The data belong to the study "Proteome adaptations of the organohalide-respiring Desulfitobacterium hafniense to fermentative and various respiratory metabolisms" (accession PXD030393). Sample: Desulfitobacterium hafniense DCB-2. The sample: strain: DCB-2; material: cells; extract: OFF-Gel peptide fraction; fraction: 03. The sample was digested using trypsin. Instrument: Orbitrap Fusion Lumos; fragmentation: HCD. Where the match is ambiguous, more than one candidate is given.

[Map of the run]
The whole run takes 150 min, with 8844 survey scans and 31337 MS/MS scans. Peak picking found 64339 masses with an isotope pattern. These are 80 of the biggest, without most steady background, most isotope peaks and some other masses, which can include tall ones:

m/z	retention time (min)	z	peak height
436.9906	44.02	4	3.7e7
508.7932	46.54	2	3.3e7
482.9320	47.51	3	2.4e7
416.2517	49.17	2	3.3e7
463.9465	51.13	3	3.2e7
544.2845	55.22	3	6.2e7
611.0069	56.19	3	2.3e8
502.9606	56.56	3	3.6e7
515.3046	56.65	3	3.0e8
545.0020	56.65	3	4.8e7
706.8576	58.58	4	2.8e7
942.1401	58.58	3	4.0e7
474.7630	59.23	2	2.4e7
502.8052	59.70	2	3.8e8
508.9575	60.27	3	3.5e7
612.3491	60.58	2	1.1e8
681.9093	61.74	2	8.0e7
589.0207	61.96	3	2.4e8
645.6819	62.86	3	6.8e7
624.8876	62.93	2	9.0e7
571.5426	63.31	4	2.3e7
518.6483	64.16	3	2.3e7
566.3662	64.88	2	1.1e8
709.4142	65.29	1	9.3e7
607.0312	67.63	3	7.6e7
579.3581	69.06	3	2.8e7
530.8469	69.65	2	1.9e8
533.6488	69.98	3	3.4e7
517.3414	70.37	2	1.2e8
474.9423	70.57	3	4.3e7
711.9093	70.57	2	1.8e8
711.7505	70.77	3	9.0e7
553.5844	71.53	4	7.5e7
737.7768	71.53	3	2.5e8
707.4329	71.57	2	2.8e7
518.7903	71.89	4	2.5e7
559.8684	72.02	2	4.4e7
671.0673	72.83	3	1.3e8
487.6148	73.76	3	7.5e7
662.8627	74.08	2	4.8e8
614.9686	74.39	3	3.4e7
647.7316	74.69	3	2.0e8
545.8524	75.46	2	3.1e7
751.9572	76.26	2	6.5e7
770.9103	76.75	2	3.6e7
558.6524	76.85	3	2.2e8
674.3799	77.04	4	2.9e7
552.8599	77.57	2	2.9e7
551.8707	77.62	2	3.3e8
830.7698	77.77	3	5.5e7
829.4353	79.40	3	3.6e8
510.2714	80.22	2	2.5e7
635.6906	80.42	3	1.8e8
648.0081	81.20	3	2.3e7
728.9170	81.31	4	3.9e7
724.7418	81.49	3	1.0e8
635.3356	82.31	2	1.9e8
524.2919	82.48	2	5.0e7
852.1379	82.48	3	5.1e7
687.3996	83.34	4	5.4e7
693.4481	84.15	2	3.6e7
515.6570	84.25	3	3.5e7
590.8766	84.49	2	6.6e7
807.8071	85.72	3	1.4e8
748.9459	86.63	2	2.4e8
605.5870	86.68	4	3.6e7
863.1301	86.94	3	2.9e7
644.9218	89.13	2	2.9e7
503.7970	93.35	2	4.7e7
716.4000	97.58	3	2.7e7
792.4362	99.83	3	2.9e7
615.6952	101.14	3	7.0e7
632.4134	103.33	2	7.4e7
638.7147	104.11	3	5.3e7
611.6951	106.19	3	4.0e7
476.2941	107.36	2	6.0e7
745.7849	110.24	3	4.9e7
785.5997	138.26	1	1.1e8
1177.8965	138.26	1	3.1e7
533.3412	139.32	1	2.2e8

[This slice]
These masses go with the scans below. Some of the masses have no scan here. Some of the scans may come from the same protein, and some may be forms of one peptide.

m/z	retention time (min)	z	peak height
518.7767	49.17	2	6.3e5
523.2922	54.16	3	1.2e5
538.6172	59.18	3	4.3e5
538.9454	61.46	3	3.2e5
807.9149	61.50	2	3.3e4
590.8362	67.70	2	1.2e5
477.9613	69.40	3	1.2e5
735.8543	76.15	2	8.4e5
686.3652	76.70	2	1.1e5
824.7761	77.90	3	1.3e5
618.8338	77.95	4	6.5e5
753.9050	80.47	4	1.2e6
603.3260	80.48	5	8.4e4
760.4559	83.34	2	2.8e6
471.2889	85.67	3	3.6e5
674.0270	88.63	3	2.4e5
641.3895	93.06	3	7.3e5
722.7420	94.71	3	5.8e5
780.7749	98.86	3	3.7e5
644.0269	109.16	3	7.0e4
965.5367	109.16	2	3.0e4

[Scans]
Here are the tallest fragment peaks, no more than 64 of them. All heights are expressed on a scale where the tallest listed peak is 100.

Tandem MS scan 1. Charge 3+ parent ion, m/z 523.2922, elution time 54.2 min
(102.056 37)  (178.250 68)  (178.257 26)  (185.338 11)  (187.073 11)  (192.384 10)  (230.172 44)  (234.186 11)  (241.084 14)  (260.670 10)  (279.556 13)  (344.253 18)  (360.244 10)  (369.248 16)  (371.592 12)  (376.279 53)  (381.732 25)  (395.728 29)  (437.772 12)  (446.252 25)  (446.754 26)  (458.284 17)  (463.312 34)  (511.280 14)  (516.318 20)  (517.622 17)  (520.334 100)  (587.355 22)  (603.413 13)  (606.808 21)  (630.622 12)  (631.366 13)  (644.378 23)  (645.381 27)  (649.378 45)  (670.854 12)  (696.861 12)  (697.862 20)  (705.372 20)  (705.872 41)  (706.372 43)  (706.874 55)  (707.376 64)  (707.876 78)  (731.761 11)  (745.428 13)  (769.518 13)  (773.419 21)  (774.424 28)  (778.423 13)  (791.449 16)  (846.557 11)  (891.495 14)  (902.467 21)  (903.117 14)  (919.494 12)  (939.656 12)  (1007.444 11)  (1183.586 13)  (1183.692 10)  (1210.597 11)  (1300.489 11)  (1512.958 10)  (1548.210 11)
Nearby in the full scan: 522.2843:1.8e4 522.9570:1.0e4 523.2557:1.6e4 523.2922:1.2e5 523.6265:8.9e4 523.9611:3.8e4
Best match: (+229.16)-RFAGEEEGSK(+229.16) [near certain, 99%]
Fragment ions: 102.056 [Imm-E], 230.172 [cleaved tag], 260.670 [y3 2+], 376.279 [y1], 395.728 [b5 2+], 463.312 [y2], 516.318 [b2-NH3], 517.622 [precursor-NH3 3+], 520.334 [y3], 587.355 [b3-NH3], 631.366 [y4-H2O], 644.378 [b4-NH3], 649.378 [y4], 773.419 [b5-NH3], 778.423 [y5], 891.495 [a6], 902.467 [b6-NH3], 919.494 [b6]

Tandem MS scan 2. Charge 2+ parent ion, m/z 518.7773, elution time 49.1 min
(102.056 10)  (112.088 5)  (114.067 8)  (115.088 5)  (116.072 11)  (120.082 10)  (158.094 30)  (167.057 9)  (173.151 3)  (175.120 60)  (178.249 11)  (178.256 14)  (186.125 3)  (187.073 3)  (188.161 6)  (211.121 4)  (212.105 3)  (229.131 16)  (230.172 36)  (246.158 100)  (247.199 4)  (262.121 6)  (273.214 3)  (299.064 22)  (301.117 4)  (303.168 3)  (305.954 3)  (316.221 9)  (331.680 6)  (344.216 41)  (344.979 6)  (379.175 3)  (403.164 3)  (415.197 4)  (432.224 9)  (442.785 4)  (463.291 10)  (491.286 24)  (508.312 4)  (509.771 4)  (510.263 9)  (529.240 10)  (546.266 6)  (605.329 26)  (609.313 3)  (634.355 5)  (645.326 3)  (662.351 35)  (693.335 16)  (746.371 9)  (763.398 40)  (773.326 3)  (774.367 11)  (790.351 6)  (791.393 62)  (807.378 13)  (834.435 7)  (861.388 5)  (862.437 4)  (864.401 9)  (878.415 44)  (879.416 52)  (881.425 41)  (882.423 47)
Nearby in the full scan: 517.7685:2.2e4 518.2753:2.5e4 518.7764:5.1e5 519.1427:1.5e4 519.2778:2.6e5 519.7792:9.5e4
Best match: (+229.16)-NFNGEAR [near certain, 99%]
Fragment ions: 102.056 [Imm-E], 112.088 [Imm-R-NH3], 120.082 [Imm-F], 158.094 [y1-NH3], 175.120 [y1], 187.073 [internal GE], 229.131 [y2-NH3], 230.172 [cleaved tag], 246.158 [y2], 262.121 [internal FN], 301.117 [internal NGE], 316.221 [a1], 344.216 [b1], 415.197 [y4-NH3], 432.224 [y4], 463.291 [a2], 491.286 [b2], 509.771 [precursor-H2O 2+], 510.263 [precursor-NH3 2+], 529.240 [y5-NH3], 546.266 [y5], 605.329 [b3], 634.355 [a4], 645.326 [b4-NH3], 662.351 [b4], 693.335 [y6], 763.398 [a5], 774.367 [b5-NH3], 791.393 [b5], 834.435 [a6], 862.437 [b6]

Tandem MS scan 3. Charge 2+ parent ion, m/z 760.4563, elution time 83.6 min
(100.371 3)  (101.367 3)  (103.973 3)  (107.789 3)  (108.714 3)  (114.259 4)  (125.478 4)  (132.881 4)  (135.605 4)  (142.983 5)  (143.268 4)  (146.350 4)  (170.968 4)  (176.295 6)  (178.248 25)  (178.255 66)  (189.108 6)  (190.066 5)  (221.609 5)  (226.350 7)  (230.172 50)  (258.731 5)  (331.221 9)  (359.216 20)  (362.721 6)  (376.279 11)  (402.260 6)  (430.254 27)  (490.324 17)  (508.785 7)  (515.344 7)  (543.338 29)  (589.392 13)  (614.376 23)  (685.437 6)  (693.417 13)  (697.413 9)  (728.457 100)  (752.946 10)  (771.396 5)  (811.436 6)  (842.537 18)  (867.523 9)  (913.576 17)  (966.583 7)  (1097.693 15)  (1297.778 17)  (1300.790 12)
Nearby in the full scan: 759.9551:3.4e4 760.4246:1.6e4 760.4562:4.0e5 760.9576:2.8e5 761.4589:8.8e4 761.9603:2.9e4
Best match: (+229.16)-EALAM(+15.99)GLVNK(+229.16) [near certain, 99%]
Fragment ions: 230.172 [cleaved tag], 331.221 [a1], 359.216 [b1], 376.279 [y1], 402.260 [a2], 430.254 [b2], 490.324 [y2], 515.344 [a3], 543.338 [b3], 589.392 [y3], 614.376 [b4], 697.413 [b5-CH4SO], 728.457 [precursor-CH4SO 2+], 842.537 [y6-CH4SO], 867.523 [b7-CH4SO], 913.576 [y7-CH4SO], 1097.693 [y9-CH4SO]

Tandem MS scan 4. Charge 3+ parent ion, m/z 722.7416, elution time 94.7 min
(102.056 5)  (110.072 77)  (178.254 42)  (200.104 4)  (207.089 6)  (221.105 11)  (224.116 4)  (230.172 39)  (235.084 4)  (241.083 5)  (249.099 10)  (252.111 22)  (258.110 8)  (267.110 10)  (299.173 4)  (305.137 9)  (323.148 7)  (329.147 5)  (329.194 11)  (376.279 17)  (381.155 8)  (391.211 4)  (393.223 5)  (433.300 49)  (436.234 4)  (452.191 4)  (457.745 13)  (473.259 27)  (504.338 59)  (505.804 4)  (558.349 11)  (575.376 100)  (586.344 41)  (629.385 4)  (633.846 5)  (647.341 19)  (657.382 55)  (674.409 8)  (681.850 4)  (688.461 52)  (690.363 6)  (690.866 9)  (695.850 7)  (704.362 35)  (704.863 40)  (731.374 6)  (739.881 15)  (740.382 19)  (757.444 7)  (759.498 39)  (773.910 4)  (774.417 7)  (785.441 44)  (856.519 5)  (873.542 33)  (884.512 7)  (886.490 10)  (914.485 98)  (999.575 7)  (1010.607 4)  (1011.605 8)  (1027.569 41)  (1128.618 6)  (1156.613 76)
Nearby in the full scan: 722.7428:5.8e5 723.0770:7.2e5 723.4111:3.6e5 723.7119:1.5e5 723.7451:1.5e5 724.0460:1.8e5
Best match: (+229.16)-ENLAQEIEHNALAAGK(+229.16) [near certain, 99%]
Fragment ions: 102.056 [Imm-E], 110.072 [Imm-H], 200.104 [internal AQ], 224.116 [internal HN-CO], 230.172 [cleaved tag], 249.099 [internal EH-H2O], 252.111 [internal HN], 258.110 [internal QE], 267.110 [internal EH], 299.173 [internal NLA], 323.148 [internal HNA], 329.147 [internal AQE], 376.279 [y1], 381.155 [internal EHN], 433.300 [y2], 436.234 [internal HNAL], 452.191 [internal EHNA], 473.259 [b2], 504.338 [y3], 505.804 [y8 2+], 558.349 [a3], 575.376 [y4], 586.344 [b3], 629.385 [a4], 647.341 [b9 2+], 657.382 [b4], 688.461 [y5], 695.850 [b10-NH3 2+], 704.362 [b10 2+], 704.863 [b10 2+ isotope], 731.374 [b11-NH3 2+], 739.881 [b11 2+], 740.382 [b11 2+ isotope], 757.444 [a5], 759.498 [y6], 785.441 [b5], 856.519 [y7-NH3], 873.542 [y7], 886.490 [a6], 914.485 [b6], 999.575 [a7], 1010.607 [y8], 1027.569 [b7], 1128.618 [a8], 1156.613 [b8]

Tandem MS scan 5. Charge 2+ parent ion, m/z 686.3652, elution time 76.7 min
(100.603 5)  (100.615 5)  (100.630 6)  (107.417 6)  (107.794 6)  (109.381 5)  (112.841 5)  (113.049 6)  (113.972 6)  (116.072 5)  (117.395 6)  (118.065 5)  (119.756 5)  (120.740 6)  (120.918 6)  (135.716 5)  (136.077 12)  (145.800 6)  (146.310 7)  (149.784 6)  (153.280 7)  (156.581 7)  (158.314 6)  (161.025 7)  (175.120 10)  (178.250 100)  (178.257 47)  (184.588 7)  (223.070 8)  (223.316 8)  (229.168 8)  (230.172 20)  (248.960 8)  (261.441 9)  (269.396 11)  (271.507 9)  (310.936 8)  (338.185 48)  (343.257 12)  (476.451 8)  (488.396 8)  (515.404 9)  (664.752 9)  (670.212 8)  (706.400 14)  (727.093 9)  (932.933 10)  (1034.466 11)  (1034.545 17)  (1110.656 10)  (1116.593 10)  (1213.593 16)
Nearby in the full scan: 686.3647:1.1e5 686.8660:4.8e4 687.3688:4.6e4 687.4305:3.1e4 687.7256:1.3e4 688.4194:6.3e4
Best match: (+229.16)-LAYEVNDYR [very likely, 95%]
Fragment ions: 136.077 [Imm-Y], 175.120 [y1], 230.172 [cleaved tag], 338.185 [y2], 343.257 [b1], 706.400 [b4], 1034.545 [b7]

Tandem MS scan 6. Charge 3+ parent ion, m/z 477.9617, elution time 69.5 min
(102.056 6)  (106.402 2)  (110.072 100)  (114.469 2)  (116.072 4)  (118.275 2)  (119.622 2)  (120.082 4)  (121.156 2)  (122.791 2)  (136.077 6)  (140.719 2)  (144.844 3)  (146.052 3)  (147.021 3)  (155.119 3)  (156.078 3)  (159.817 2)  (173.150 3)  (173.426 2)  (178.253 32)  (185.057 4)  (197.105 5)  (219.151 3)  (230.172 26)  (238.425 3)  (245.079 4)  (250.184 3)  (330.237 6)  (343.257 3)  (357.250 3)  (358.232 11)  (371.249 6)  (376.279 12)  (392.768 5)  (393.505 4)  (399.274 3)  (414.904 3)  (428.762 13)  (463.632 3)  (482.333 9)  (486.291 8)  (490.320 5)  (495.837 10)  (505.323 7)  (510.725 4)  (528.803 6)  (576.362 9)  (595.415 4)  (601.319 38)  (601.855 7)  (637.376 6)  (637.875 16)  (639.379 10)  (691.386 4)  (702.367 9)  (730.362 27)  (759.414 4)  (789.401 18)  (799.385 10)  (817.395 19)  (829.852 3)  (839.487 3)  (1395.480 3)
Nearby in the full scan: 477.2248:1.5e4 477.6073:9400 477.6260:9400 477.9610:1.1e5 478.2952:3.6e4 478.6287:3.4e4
Best match: (+229.16)-LRIEDAEK(+229.16) [very likely, 90%]
Fragment ions: 102.056 [Imm-E], 230.172 [cleaved tag], 250.184 [b2 2+], 343.257 [b1], 371.249 [b4 2+], 376.279 [y1], 428.762 [b5 2+], 482.333 [b2-NH3], 505.323 [y2], 528.803 [b7 2+], 576.362 [y3], 595.415 [b3-NH3], 691.386 [y4], 839.487 [b5-NH3]

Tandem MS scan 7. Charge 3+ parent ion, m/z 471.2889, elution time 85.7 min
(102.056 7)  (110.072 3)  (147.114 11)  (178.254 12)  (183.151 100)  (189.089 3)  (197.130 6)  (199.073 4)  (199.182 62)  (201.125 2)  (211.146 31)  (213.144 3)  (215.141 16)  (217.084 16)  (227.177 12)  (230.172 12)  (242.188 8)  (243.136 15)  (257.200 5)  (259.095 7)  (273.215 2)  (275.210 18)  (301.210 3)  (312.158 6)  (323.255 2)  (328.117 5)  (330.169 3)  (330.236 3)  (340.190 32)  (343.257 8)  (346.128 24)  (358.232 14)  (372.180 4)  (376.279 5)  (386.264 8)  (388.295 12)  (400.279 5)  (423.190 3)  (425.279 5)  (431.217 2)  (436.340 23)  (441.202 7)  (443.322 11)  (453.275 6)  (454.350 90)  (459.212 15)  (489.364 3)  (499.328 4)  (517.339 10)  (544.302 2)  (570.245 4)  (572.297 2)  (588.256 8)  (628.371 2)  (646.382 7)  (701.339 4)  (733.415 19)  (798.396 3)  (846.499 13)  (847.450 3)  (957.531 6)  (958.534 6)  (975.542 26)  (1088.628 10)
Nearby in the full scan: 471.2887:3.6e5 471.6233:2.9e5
Best match: none found

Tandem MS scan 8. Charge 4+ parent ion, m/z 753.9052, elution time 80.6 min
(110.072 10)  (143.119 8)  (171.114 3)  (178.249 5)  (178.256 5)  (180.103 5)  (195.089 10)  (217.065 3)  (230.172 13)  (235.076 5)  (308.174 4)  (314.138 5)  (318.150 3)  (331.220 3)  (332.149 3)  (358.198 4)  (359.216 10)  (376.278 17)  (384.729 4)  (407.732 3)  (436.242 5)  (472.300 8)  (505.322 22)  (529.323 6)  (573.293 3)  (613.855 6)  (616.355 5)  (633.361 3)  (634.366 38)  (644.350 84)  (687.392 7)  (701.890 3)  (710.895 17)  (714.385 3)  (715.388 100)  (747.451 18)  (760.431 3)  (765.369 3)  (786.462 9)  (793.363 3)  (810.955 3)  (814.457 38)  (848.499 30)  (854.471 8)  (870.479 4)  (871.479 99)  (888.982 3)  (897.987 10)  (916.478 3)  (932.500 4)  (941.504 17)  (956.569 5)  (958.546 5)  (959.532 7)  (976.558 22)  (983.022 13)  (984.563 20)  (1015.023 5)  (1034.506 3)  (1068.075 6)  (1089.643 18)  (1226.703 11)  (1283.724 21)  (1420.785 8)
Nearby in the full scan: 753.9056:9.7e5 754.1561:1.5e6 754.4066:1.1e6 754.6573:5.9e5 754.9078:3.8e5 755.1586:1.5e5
Best match: (+229.16)-EIGDAVGLM(+15.99)SSSTVHGHLQTIEEK(+229.16) [near certain, 99%]
Fragment ions: 110.072 [Imm-H], 143.119 [internal IG-CO], 171.114 [internal IG], 195.089 [internal HG], 217.065 [internal M(+15.99)S-H2O], 230.172 [cleaved tag], 235.076 [internal M(+15.99)S], 308.174 [internal GHL], 318.150 [internal GLM(+15.99)], 331.220 [a1], 332.149 [internal HGH], 359.216 [b1], 376.278 [y1], 472.300 [b2], 505.322 [y2], 529.323 [b3], 613.855 [y8 2+], 616.355 [y3-H2O], 633.361 [y9-H2O 2+], 634.366 [y3], 644.350 [b4], 687.392 [a5], 701.890 [y10-H2O 2+], 710.895 [y10 2+], 715.388 [b5], 747.451 [y4], 760.431 [y11 2+], 786.462 [a6], 810.955 [y12 2+], 814.457 [b6], 848.499 [y5], 854.471 [y13 2+], 871.479 [b7], 888.982 [y14-H2O 2+], 897.987 [y14 2+], 932.500 [y15-H2O 2+], 941.504 [y15 2+], 956.569 [a8], 958.546 [y6-H2O], 959.532 [y6-NH3], 976.558 [y6], 983.022 [y16-CH4SO 2+], 984.563 [b8], 1015.023 [y16 2+], 1089.643 [y7], 1226.703 [y8], 1283.724 [y9], 1420.785 [y10]

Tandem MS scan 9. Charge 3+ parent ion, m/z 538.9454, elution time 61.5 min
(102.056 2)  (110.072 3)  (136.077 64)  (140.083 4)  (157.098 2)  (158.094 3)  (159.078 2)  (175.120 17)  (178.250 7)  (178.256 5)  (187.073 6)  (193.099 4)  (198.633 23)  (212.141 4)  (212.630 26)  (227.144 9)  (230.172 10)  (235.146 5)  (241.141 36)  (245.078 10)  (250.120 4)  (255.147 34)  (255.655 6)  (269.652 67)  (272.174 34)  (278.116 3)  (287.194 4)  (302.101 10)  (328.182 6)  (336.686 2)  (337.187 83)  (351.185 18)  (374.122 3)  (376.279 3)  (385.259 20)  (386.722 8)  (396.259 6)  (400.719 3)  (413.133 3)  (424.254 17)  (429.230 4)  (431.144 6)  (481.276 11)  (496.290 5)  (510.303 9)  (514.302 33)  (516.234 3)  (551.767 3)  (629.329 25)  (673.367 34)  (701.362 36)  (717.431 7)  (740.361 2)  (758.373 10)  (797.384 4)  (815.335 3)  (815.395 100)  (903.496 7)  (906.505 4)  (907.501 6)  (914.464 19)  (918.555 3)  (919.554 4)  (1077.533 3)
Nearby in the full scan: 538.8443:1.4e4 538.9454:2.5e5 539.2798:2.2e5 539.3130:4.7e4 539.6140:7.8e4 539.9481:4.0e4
Best match: (+229.16)-GHGGYVGEDQ(+0.98)IPR [near certain, 99%]
Fragment ions: 102.056 [Imm-E], 110.072 [Imm-H], 136.077 [Imm-Y], 157.098 [internal VG], 158.094 [y1-NH3], 159.078 [internal GE-CO], 175.120 [y1], 187.073 [internal GE], 212.630 [b2 2+], 230.172 [cleaved tag], 241.141 [b3 2+], 245.078 [internal ED], 255.147 [y2-NH3], 269.652 [b4 2+], 272.174 [y2], 278.116 [internal GGY], 287.194 [b1], 302.101 [internal GED], 351.185 [b5 2+], 374.122 [internal EDQ(+0.98)], 385.259 [y3], 396.259 [a2], 400.719 [b6 2+], 424.254 [b2], 429.230 [b7 2+], 431.144 [internal GEDQ(+0.98)], 481.276 [b3], 496.290 [y4-H2O], 514.302 [y4], 629.329 [y5], 673.367 [a5], 701.362 [b5], 740.361 [y6-H2O], 758.373 [y6], 797.384 [y7-H2O], 815.395 [y7], 914.464 [y8], 1077.533 [y9]

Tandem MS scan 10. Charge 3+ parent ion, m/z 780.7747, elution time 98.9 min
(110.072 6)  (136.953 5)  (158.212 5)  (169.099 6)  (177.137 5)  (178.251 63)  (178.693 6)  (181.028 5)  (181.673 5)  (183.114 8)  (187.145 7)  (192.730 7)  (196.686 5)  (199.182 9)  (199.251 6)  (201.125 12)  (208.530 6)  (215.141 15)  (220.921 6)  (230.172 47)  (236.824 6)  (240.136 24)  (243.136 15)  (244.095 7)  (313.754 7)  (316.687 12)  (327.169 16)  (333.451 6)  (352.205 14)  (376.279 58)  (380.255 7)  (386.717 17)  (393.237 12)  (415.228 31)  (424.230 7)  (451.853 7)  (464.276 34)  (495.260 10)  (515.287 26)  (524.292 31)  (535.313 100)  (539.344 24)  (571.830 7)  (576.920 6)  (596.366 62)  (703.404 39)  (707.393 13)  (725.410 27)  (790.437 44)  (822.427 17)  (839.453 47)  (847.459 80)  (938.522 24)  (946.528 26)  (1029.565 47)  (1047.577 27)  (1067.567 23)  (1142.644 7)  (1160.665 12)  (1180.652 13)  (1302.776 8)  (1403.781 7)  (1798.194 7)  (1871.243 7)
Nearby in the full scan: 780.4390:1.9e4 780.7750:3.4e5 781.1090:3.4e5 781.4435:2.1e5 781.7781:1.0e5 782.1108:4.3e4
Best match: (+229.16)-YAAPASGVTLIEVNEGYK(+229.16) [near certain, 99%]
Fragment ions: 169.099 [internal AP], 183.114 [internal VT-H2O], 187.145 [internal TL-CO], 201.125 [internal VT], 215.141 [internal TL], 230.172 [cleaved tag], 240.136 [internal AAP], 243.136 [internal IE], 244.095 [internal NE], 327.169 [internal APAS], 376.279 [y1], 393.237 [b1], 464.276 [b2], 535.313 [b3], 539.344 [y2], 596.366 [y3], 703.404 [b5], 707.393 [y4-H2O], 725.410 [y4], 790.437 [b6], 822.427 [y5-NH3], 839.453 [y5], 847.459 [b7], 938.522 [y6], 946.528 [b8], 1029.565 [b9-H2O], 1047.577 [b9], 1067.567 [y7], 1142.644 [b10-H2O], 1160.665 [b10], 1180.652 [y8]

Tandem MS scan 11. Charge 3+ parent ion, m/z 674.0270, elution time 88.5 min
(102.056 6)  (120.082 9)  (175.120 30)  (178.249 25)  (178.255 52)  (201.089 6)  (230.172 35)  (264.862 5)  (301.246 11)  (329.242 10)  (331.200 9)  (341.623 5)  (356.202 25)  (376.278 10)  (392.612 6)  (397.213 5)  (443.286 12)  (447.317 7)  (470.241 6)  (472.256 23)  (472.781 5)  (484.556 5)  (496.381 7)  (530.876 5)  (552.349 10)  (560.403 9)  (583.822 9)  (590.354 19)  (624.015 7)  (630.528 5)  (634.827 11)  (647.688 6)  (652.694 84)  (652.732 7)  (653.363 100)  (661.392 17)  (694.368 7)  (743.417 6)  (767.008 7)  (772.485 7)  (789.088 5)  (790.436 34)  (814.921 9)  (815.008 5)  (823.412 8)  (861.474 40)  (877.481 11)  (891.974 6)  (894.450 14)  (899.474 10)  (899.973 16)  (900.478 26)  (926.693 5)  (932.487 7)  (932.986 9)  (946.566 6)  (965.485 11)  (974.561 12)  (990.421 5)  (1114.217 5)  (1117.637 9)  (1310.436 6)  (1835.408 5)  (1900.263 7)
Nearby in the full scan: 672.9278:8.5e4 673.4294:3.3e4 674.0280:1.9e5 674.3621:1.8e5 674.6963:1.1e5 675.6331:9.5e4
Best match: (+229.16)-VNFAEALAAEM(+15.99)RPAER [near certain, 99%]
Fragment ions: 102.056 [Imm-E], 120.082 [Imm-F], 175.120 [y1], 230.172 [cleaved tag], 301.246 [a1], 329.242 [b1], 443.286 [b2], 472.256 [y4], 590.354 [b3], 652.694 [precursor-CH4SO 3+], 661.392 [b4], 790.436 [b5], 814.921 [b13-NH3 2+], 861.474 [b6], 946.566 [a7], 974.561 [b7]

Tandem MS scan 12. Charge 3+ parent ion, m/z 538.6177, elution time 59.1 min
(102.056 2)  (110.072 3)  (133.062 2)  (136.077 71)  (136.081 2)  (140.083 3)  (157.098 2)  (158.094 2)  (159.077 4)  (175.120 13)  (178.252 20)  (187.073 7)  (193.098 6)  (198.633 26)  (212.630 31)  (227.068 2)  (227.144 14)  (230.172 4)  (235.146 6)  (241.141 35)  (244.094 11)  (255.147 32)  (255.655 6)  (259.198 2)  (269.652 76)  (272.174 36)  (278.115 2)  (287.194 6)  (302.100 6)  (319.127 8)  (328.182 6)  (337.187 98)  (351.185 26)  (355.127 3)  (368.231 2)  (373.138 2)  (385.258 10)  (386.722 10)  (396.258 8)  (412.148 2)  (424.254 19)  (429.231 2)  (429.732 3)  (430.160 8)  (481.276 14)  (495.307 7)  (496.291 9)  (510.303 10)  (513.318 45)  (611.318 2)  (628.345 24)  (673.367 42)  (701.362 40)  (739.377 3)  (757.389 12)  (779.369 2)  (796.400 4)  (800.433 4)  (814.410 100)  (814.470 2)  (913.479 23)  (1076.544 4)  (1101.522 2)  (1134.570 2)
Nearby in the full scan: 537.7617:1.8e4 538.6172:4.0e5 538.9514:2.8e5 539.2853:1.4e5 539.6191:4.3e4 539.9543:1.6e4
Relative to scan 9, this peptide measures about 0.98 Da lighter. Shared peaks include that scan's b3 2+, b4 2+, b5, b5 2+, b7 2+, y1, y2 and y3. Shifted by that mass: scan 9's y4 to 513.318, y5 to 628.345, y6 to 757.389, y7 to 814.410, y8 to 913.479.
Best match: (+229.16)-GHGGYVGEDQIPR [near certain, 99%]
Fragment ions: 102.056 [Imm-E], 110.072 [Imm-H], 136.077 [Imm-Y], 157.098 [internal VG], 158.094 [y1-NH3], 159.077 [internal GE-CO], 175.120 [y1], 187.073 [internal GE], 212.630 [b2 2+], 230.172 [cleaved tag], 241.141 [b3 2+], 244.094 [internal DQ], 255.147 [y2-NH3], 259.198 [a1], 269.652 [b4 2+], 272.174 [y2], 278.115 [internal GGY], 287.194 [b1], 302.100 [internal GED], 351.185 [b5 2+], 355.127 [internal EDQ-H2O], 368.231 [y3-NH3], 373.138 [internal EDQ], 385.258 [y3], 396.258 [a2], 424.254 [b2], 429.231 [b7 2+], 430.160 [internal GEDQ], 481.276 [b3], 495.307 [y4-H2O], 496.291 [y4-NH3], 513.318 [y4], 611.318 [y5-NH3], 628.345 [y5], 673.367 [a5], 701.362 [b5], 739.377 [y6-H2O], 757.389 [y6], 796.400 [y7-H2O], 800.433 [b6], 814.410 [y7], 913.479 [y8], 1076.544 [y9], 1101.522 [b9]

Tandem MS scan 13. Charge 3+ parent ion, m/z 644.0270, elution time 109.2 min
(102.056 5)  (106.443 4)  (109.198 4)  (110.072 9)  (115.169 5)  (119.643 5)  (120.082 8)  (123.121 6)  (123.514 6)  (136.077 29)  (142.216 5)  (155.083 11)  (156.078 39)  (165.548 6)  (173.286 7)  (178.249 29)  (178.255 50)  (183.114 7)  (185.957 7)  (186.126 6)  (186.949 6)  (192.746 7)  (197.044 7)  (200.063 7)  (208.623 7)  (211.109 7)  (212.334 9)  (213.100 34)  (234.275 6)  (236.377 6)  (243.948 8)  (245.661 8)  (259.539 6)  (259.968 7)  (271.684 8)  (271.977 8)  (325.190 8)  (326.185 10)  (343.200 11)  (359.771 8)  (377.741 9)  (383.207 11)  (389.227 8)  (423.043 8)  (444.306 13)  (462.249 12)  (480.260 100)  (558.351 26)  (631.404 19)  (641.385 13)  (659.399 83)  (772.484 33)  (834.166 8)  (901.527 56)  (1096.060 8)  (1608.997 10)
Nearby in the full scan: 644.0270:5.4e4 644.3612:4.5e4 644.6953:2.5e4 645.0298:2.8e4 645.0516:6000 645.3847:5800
Best match: (+229.16)-LTNTIEVSSYIPGIGH [near certain, 99%]
Fragment ions: 102.056 [Imm-E], 110.072 [Imm-H], 136.077 [Imm-Y], 155.083 [internal PG], 156.078 [y1], 213.100 [y2], 325.190 [internal PGIG], 326.185 [y3], 383.207 [y4], 444.306 [b2], 480.260 [y5], 558.351 [b3], 631.404 [a4], 641.385 [b4-H2O], 659.399 [b4], 772.484 [b5], 901.527 [b6]

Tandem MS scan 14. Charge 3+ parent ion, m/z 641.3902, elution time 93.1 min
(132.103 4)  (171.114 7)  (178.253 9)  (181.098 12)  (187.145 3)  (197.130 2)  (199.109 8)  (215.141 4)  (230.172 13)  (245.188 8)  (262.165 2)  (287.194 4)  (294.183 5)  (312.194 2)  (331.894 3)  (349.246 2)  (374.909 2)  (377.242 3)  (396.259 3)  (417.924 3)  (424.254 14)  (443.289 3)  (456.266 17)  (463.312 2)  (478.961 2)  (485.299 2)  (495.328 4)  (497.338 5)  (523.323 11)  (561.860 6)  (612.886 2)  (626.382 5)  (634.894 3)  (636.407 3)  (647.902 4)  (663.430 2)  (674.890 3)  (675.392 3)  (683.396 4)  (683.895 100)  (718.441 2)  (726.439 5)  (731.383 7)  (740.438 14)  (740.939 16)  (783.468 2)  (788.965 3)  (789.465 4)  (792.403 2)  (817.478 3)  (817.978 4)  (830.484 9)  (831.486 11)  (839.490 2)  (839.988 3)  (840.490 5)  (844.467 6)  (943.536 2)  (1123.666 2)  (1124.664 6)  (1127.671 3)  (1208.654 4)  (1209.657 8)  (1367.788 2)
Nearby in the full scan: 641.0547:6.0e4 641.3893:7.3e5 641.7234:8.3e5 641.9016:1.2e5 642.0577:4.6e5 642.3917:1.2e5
Best match: (+229.16)-GHVIK(+229.16)EEDIPTLL [near certain, 99%]
Fragment ions: 132.103 [y1], 171.114 [internal PT-CO], 181.098 [internal PT-H2O], 187.145 [internal TL-CO], 197.130 [internal TL-H2O], 199.109 [internal PT], 215.141 [internal TL], 230.172 [cleaved tag], 245.188 [y2], 262.165 [b3 2+], 287.194 [b1], 294.183 [internal IPT-H2O], 312.194 [internal IPT], 396.259 [a2], 424.254 [b2], 443.289 [y4], 495.328 [a3], 497.338 [b5 2+], 523.323 [b3], 561.860 [b6 2+], 626.382 [b7 2+], 636.407 [b4], 674.890 [b8-H2O 2+], 675.392 [b8-H2O 2+ isotope], 683.895 [b8 2+], 731.383 [internal K(+229.16)EED], 740.438 [b9 2+], 740.939 [b9 2+ isotope], 788.965 [b10 2+], 789.465 [b10 2+ isotope], 830.484 [b11-H2O 2+], 839.490 [b11 2+], 839.988 [b11 2+ isotope], 840.490 [b11 2+ 2nd isotope]

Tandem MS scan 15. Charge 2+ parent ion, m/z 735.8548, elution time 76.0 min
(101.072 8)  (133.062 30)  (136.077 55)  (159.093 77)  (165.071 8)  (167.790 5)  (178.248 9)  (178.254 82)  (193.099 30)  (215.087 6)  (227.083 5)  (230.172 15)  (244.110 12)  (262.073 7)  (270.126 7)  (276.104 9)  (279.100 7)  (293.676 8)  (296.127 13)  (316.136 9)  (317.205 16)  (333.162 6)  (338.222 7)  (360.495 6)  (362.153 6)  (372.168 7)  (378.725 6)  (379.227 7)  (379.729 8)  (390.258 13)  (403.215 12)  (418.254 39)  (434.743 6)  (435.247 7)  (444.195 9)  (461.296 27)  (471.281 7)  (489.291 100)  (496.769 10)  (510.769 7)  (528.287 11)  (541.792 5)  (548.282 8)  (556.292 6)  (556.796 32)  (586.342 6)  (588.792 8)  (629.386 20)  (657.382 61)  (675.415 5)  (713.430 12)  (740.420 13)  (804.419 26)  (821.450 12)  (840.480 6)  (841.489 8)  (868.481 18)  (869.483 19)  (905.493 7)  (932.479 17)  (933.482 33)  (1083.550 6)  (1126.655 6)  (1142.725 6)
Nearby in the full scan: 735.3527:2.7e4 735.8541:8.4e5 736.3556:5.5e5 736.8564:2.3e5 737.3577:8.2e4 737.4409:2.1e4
Best match: (+229.16)-STAPAM(+15.99)QWGYN [near certain, 99%]
Fragment ions: 101.072 [Imm-Q], 133.062 [y1], 136.077 [Imm-Y], 159.093 [Imm-W], 230.172 [cleaved tag], 244.110 [internal WG], 276.104 [internal M(+15.99)Q], 279.100 [y2-NH3], 296.127 [y2], 316.136 [internal PAM(+15.99)], 317.205 [b1], 372.168 [internal QWG], 390.258 [a2], 418.254 [b2], 444.195 [internal PAM(+15.99)Q], 461.296 [a3], 471.281 [b3-H2O], 489.291 [b3], 586.342 [b4], 629.386 [a5], 657.382 [b5], 740.420 [b6-CH4SO], 804.419 [b6], 868.481 [b7-CH4SO], 869.483 [b7-CH4SO isotope], 932.479 [b7]

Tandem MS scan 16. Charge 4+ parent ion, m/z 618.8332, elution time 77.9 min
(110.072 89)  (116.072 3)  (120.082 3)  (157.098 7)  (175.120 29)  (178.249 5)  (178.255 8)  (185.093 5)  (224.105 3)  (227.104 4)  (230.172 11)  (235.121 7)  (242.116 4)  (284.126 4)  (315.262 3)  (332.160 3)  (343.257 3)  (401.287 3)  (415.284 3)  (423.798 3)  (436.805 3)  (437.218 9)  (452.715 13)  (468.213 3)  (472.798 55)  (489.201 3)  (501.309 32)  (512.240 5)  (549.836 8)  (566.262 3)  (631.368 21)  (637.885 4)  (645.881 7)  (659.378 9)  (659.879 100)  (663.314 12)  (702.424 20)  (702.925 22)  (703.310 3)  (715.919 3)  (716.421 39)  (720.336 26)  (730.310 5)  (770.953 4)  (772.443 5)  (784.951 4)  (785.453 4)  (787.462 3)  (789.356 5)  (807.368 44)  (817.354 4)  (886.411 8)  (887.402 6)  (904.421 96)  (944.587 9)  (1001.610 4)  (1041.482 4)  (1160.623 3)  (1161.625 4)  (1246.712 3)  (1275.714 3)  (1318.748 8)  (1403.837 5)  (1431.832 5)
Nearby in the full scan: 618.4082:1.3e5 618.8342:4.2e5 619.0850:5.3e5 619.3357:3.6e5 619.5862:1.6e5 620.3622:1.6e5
Best match: (+229.16)-LK(+229.16)EDGPYGLHPSGPEFDR [near certain, 99%]
Fragment ions: 110.072 [Imm-H], 120.082 [Imm-F], 157.098 [internal PS-CO], 175.120 [y1], 185.093 [internal PS], 224.105 [internal PSG-H2O], 227.104 [internal PE], 230.172 [cleaved tag], 235.121 [internal HP], 242.116 [internal PSG], 284.126 [internal GPE], 315.262 [a1], 332.160 [y5 2+], 343.257 [b1], 415.284 [b3 2+], 437.218 [y3], 452.715 [y8 2+], 468.213 [internal PSGPE], 472.798 [b4 2+], 489.201 [internal PEFD], 501.309 [b5 2+], 512.240 [y9-H2O 2+], 549.836 [b6 2+], 566.262 [y4], 631.368 [b7 2+], 659.879 [b8 2+], 663.314 [y5], 703.310 [y6-NH3], 716.421 [b9 2+], 720.336 [y6], 784.951 [b10 2+], 785.453 [b10 2+ isotope], 789.356 [y7-H2O], 807.368 [y7], 886.411 [y8-H2O], 887.402 [y8-NH3], 904.421 [y8], 944.587 [b4], 1001.610 [b5], 1041.482 [y9], 1318.748 [b8], 1403.837 [a9], 1431.832 [b9]

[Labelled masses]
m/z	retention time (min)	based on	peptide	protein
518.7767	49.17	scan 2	(+229.16)-NFNGEAR	rpsF
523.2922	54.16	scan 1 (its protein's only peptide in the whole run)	(+229.16)-RFAGEEEGSK(+229.16)	aminodeoxychorismate synthase (B8FVP6) (rests on one peptide)
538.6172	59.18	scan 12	(+229.16)-GHGGYVGEDQIPR	menB
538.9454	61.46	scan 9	(+229.16)-GHGGYVGEDQ(+0.98)IPR	menB
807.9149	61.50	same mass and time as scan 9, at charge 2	(+229.16)-GHGGYVGEDQ(+0.98)IPR	menB
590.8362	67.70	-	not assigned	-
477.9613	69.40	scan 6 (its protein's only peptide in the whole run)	(+229.16)-LRIEDAEK(+229.16)	protein adenylyltransferase (B8FZW6) (rests on one peptide)
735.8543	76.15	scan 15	(+229.16)-STAPAM(+15.99)QWGYN	rpsL
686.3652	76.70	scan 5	(+229.16)-LAYEVNDYR	rpsF
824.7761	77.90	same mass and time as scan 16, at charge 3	(+229.16)-LK(+229.16)EDGPYGLHPSGPEFDR	AMMECR1 domain protein (B8FW94)
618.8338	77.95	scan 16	(+229.16)-LK(+229.16)EDGPYGLHPSGPEFDR	AMMECR1 domain protein (B8FW94)
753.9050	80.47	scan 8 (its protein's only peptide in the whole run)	(+229.16)-EIGDAVGLM(+15.99)SSSTVHGHLQTIEEK(+229.16)	lexA (rests on one peptide)
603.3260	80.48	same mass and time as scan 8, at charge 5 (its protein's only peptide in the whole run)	(+229.16)-EIGDAVGLM(+15.99)SSSTVHGHLQTIEEK(+229.16)	lexA (rests on one peptide)
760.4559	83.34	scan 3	(+229.16)-EALAM(+15.99)GLVNK(+229.16)	menB
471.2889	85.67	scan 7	not assigned	-
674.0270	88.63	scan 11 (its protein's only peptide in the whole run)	(+229.16)-VNFAEALAAEM(+15.99)RPAER	Uncharacterized protein (B8FTP0) (rests on one peptide)
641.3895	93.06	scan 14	(+229.16)-GHVIK(+229.16)EEDIPTLL	Molybdopterin molybdenumtransferase (B8FWH4)
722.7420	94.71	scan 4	(+229.16)-ENLAQEIEHNALAAGK(+229.16)	AMMECR1 domain protein (B8FW94)
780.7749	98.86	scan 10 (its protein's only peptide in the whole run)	(+229.16)-YAAPASGVTLIEVNEGYK(+229.16)	scpB (rests on one peptide)
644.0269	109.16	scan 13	(+229.16)-LTNTIEVSSYIPGIGH	rpsL
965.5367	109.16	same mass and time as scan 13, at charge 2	(+229.16)-LTNTIEVSSYIPGIGH	rpsL

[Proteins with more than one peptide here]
- Scans 2 and 5: 2 peptides of Small ribosomal subunit protein bS6 (rpsF, B8G0J4). These scans cover residues 48-56 and 64-70 of its 95 residues.
- Scans 3, 9 and 12: 2 peptides of 1,4-dihydroxy-2-naphthoyl-CoA synthase (menB, B8FTZ0). These scans cover residues 87-99 and 188-197 of its 279 residues.
- Scans 4 and 16: 2 peptides of AMMECR1 domain protein (Dhaf_2680, B8FW94). These scans cover residues 171-188 and 311-326 of its 420 residues.
- Scans 13 and 15: 2 peptides of Small ribosomal subunit protein uS12 (rpsL, B8G1W1). These scans cover residues 19-29 and 71-86 of its 140 residues.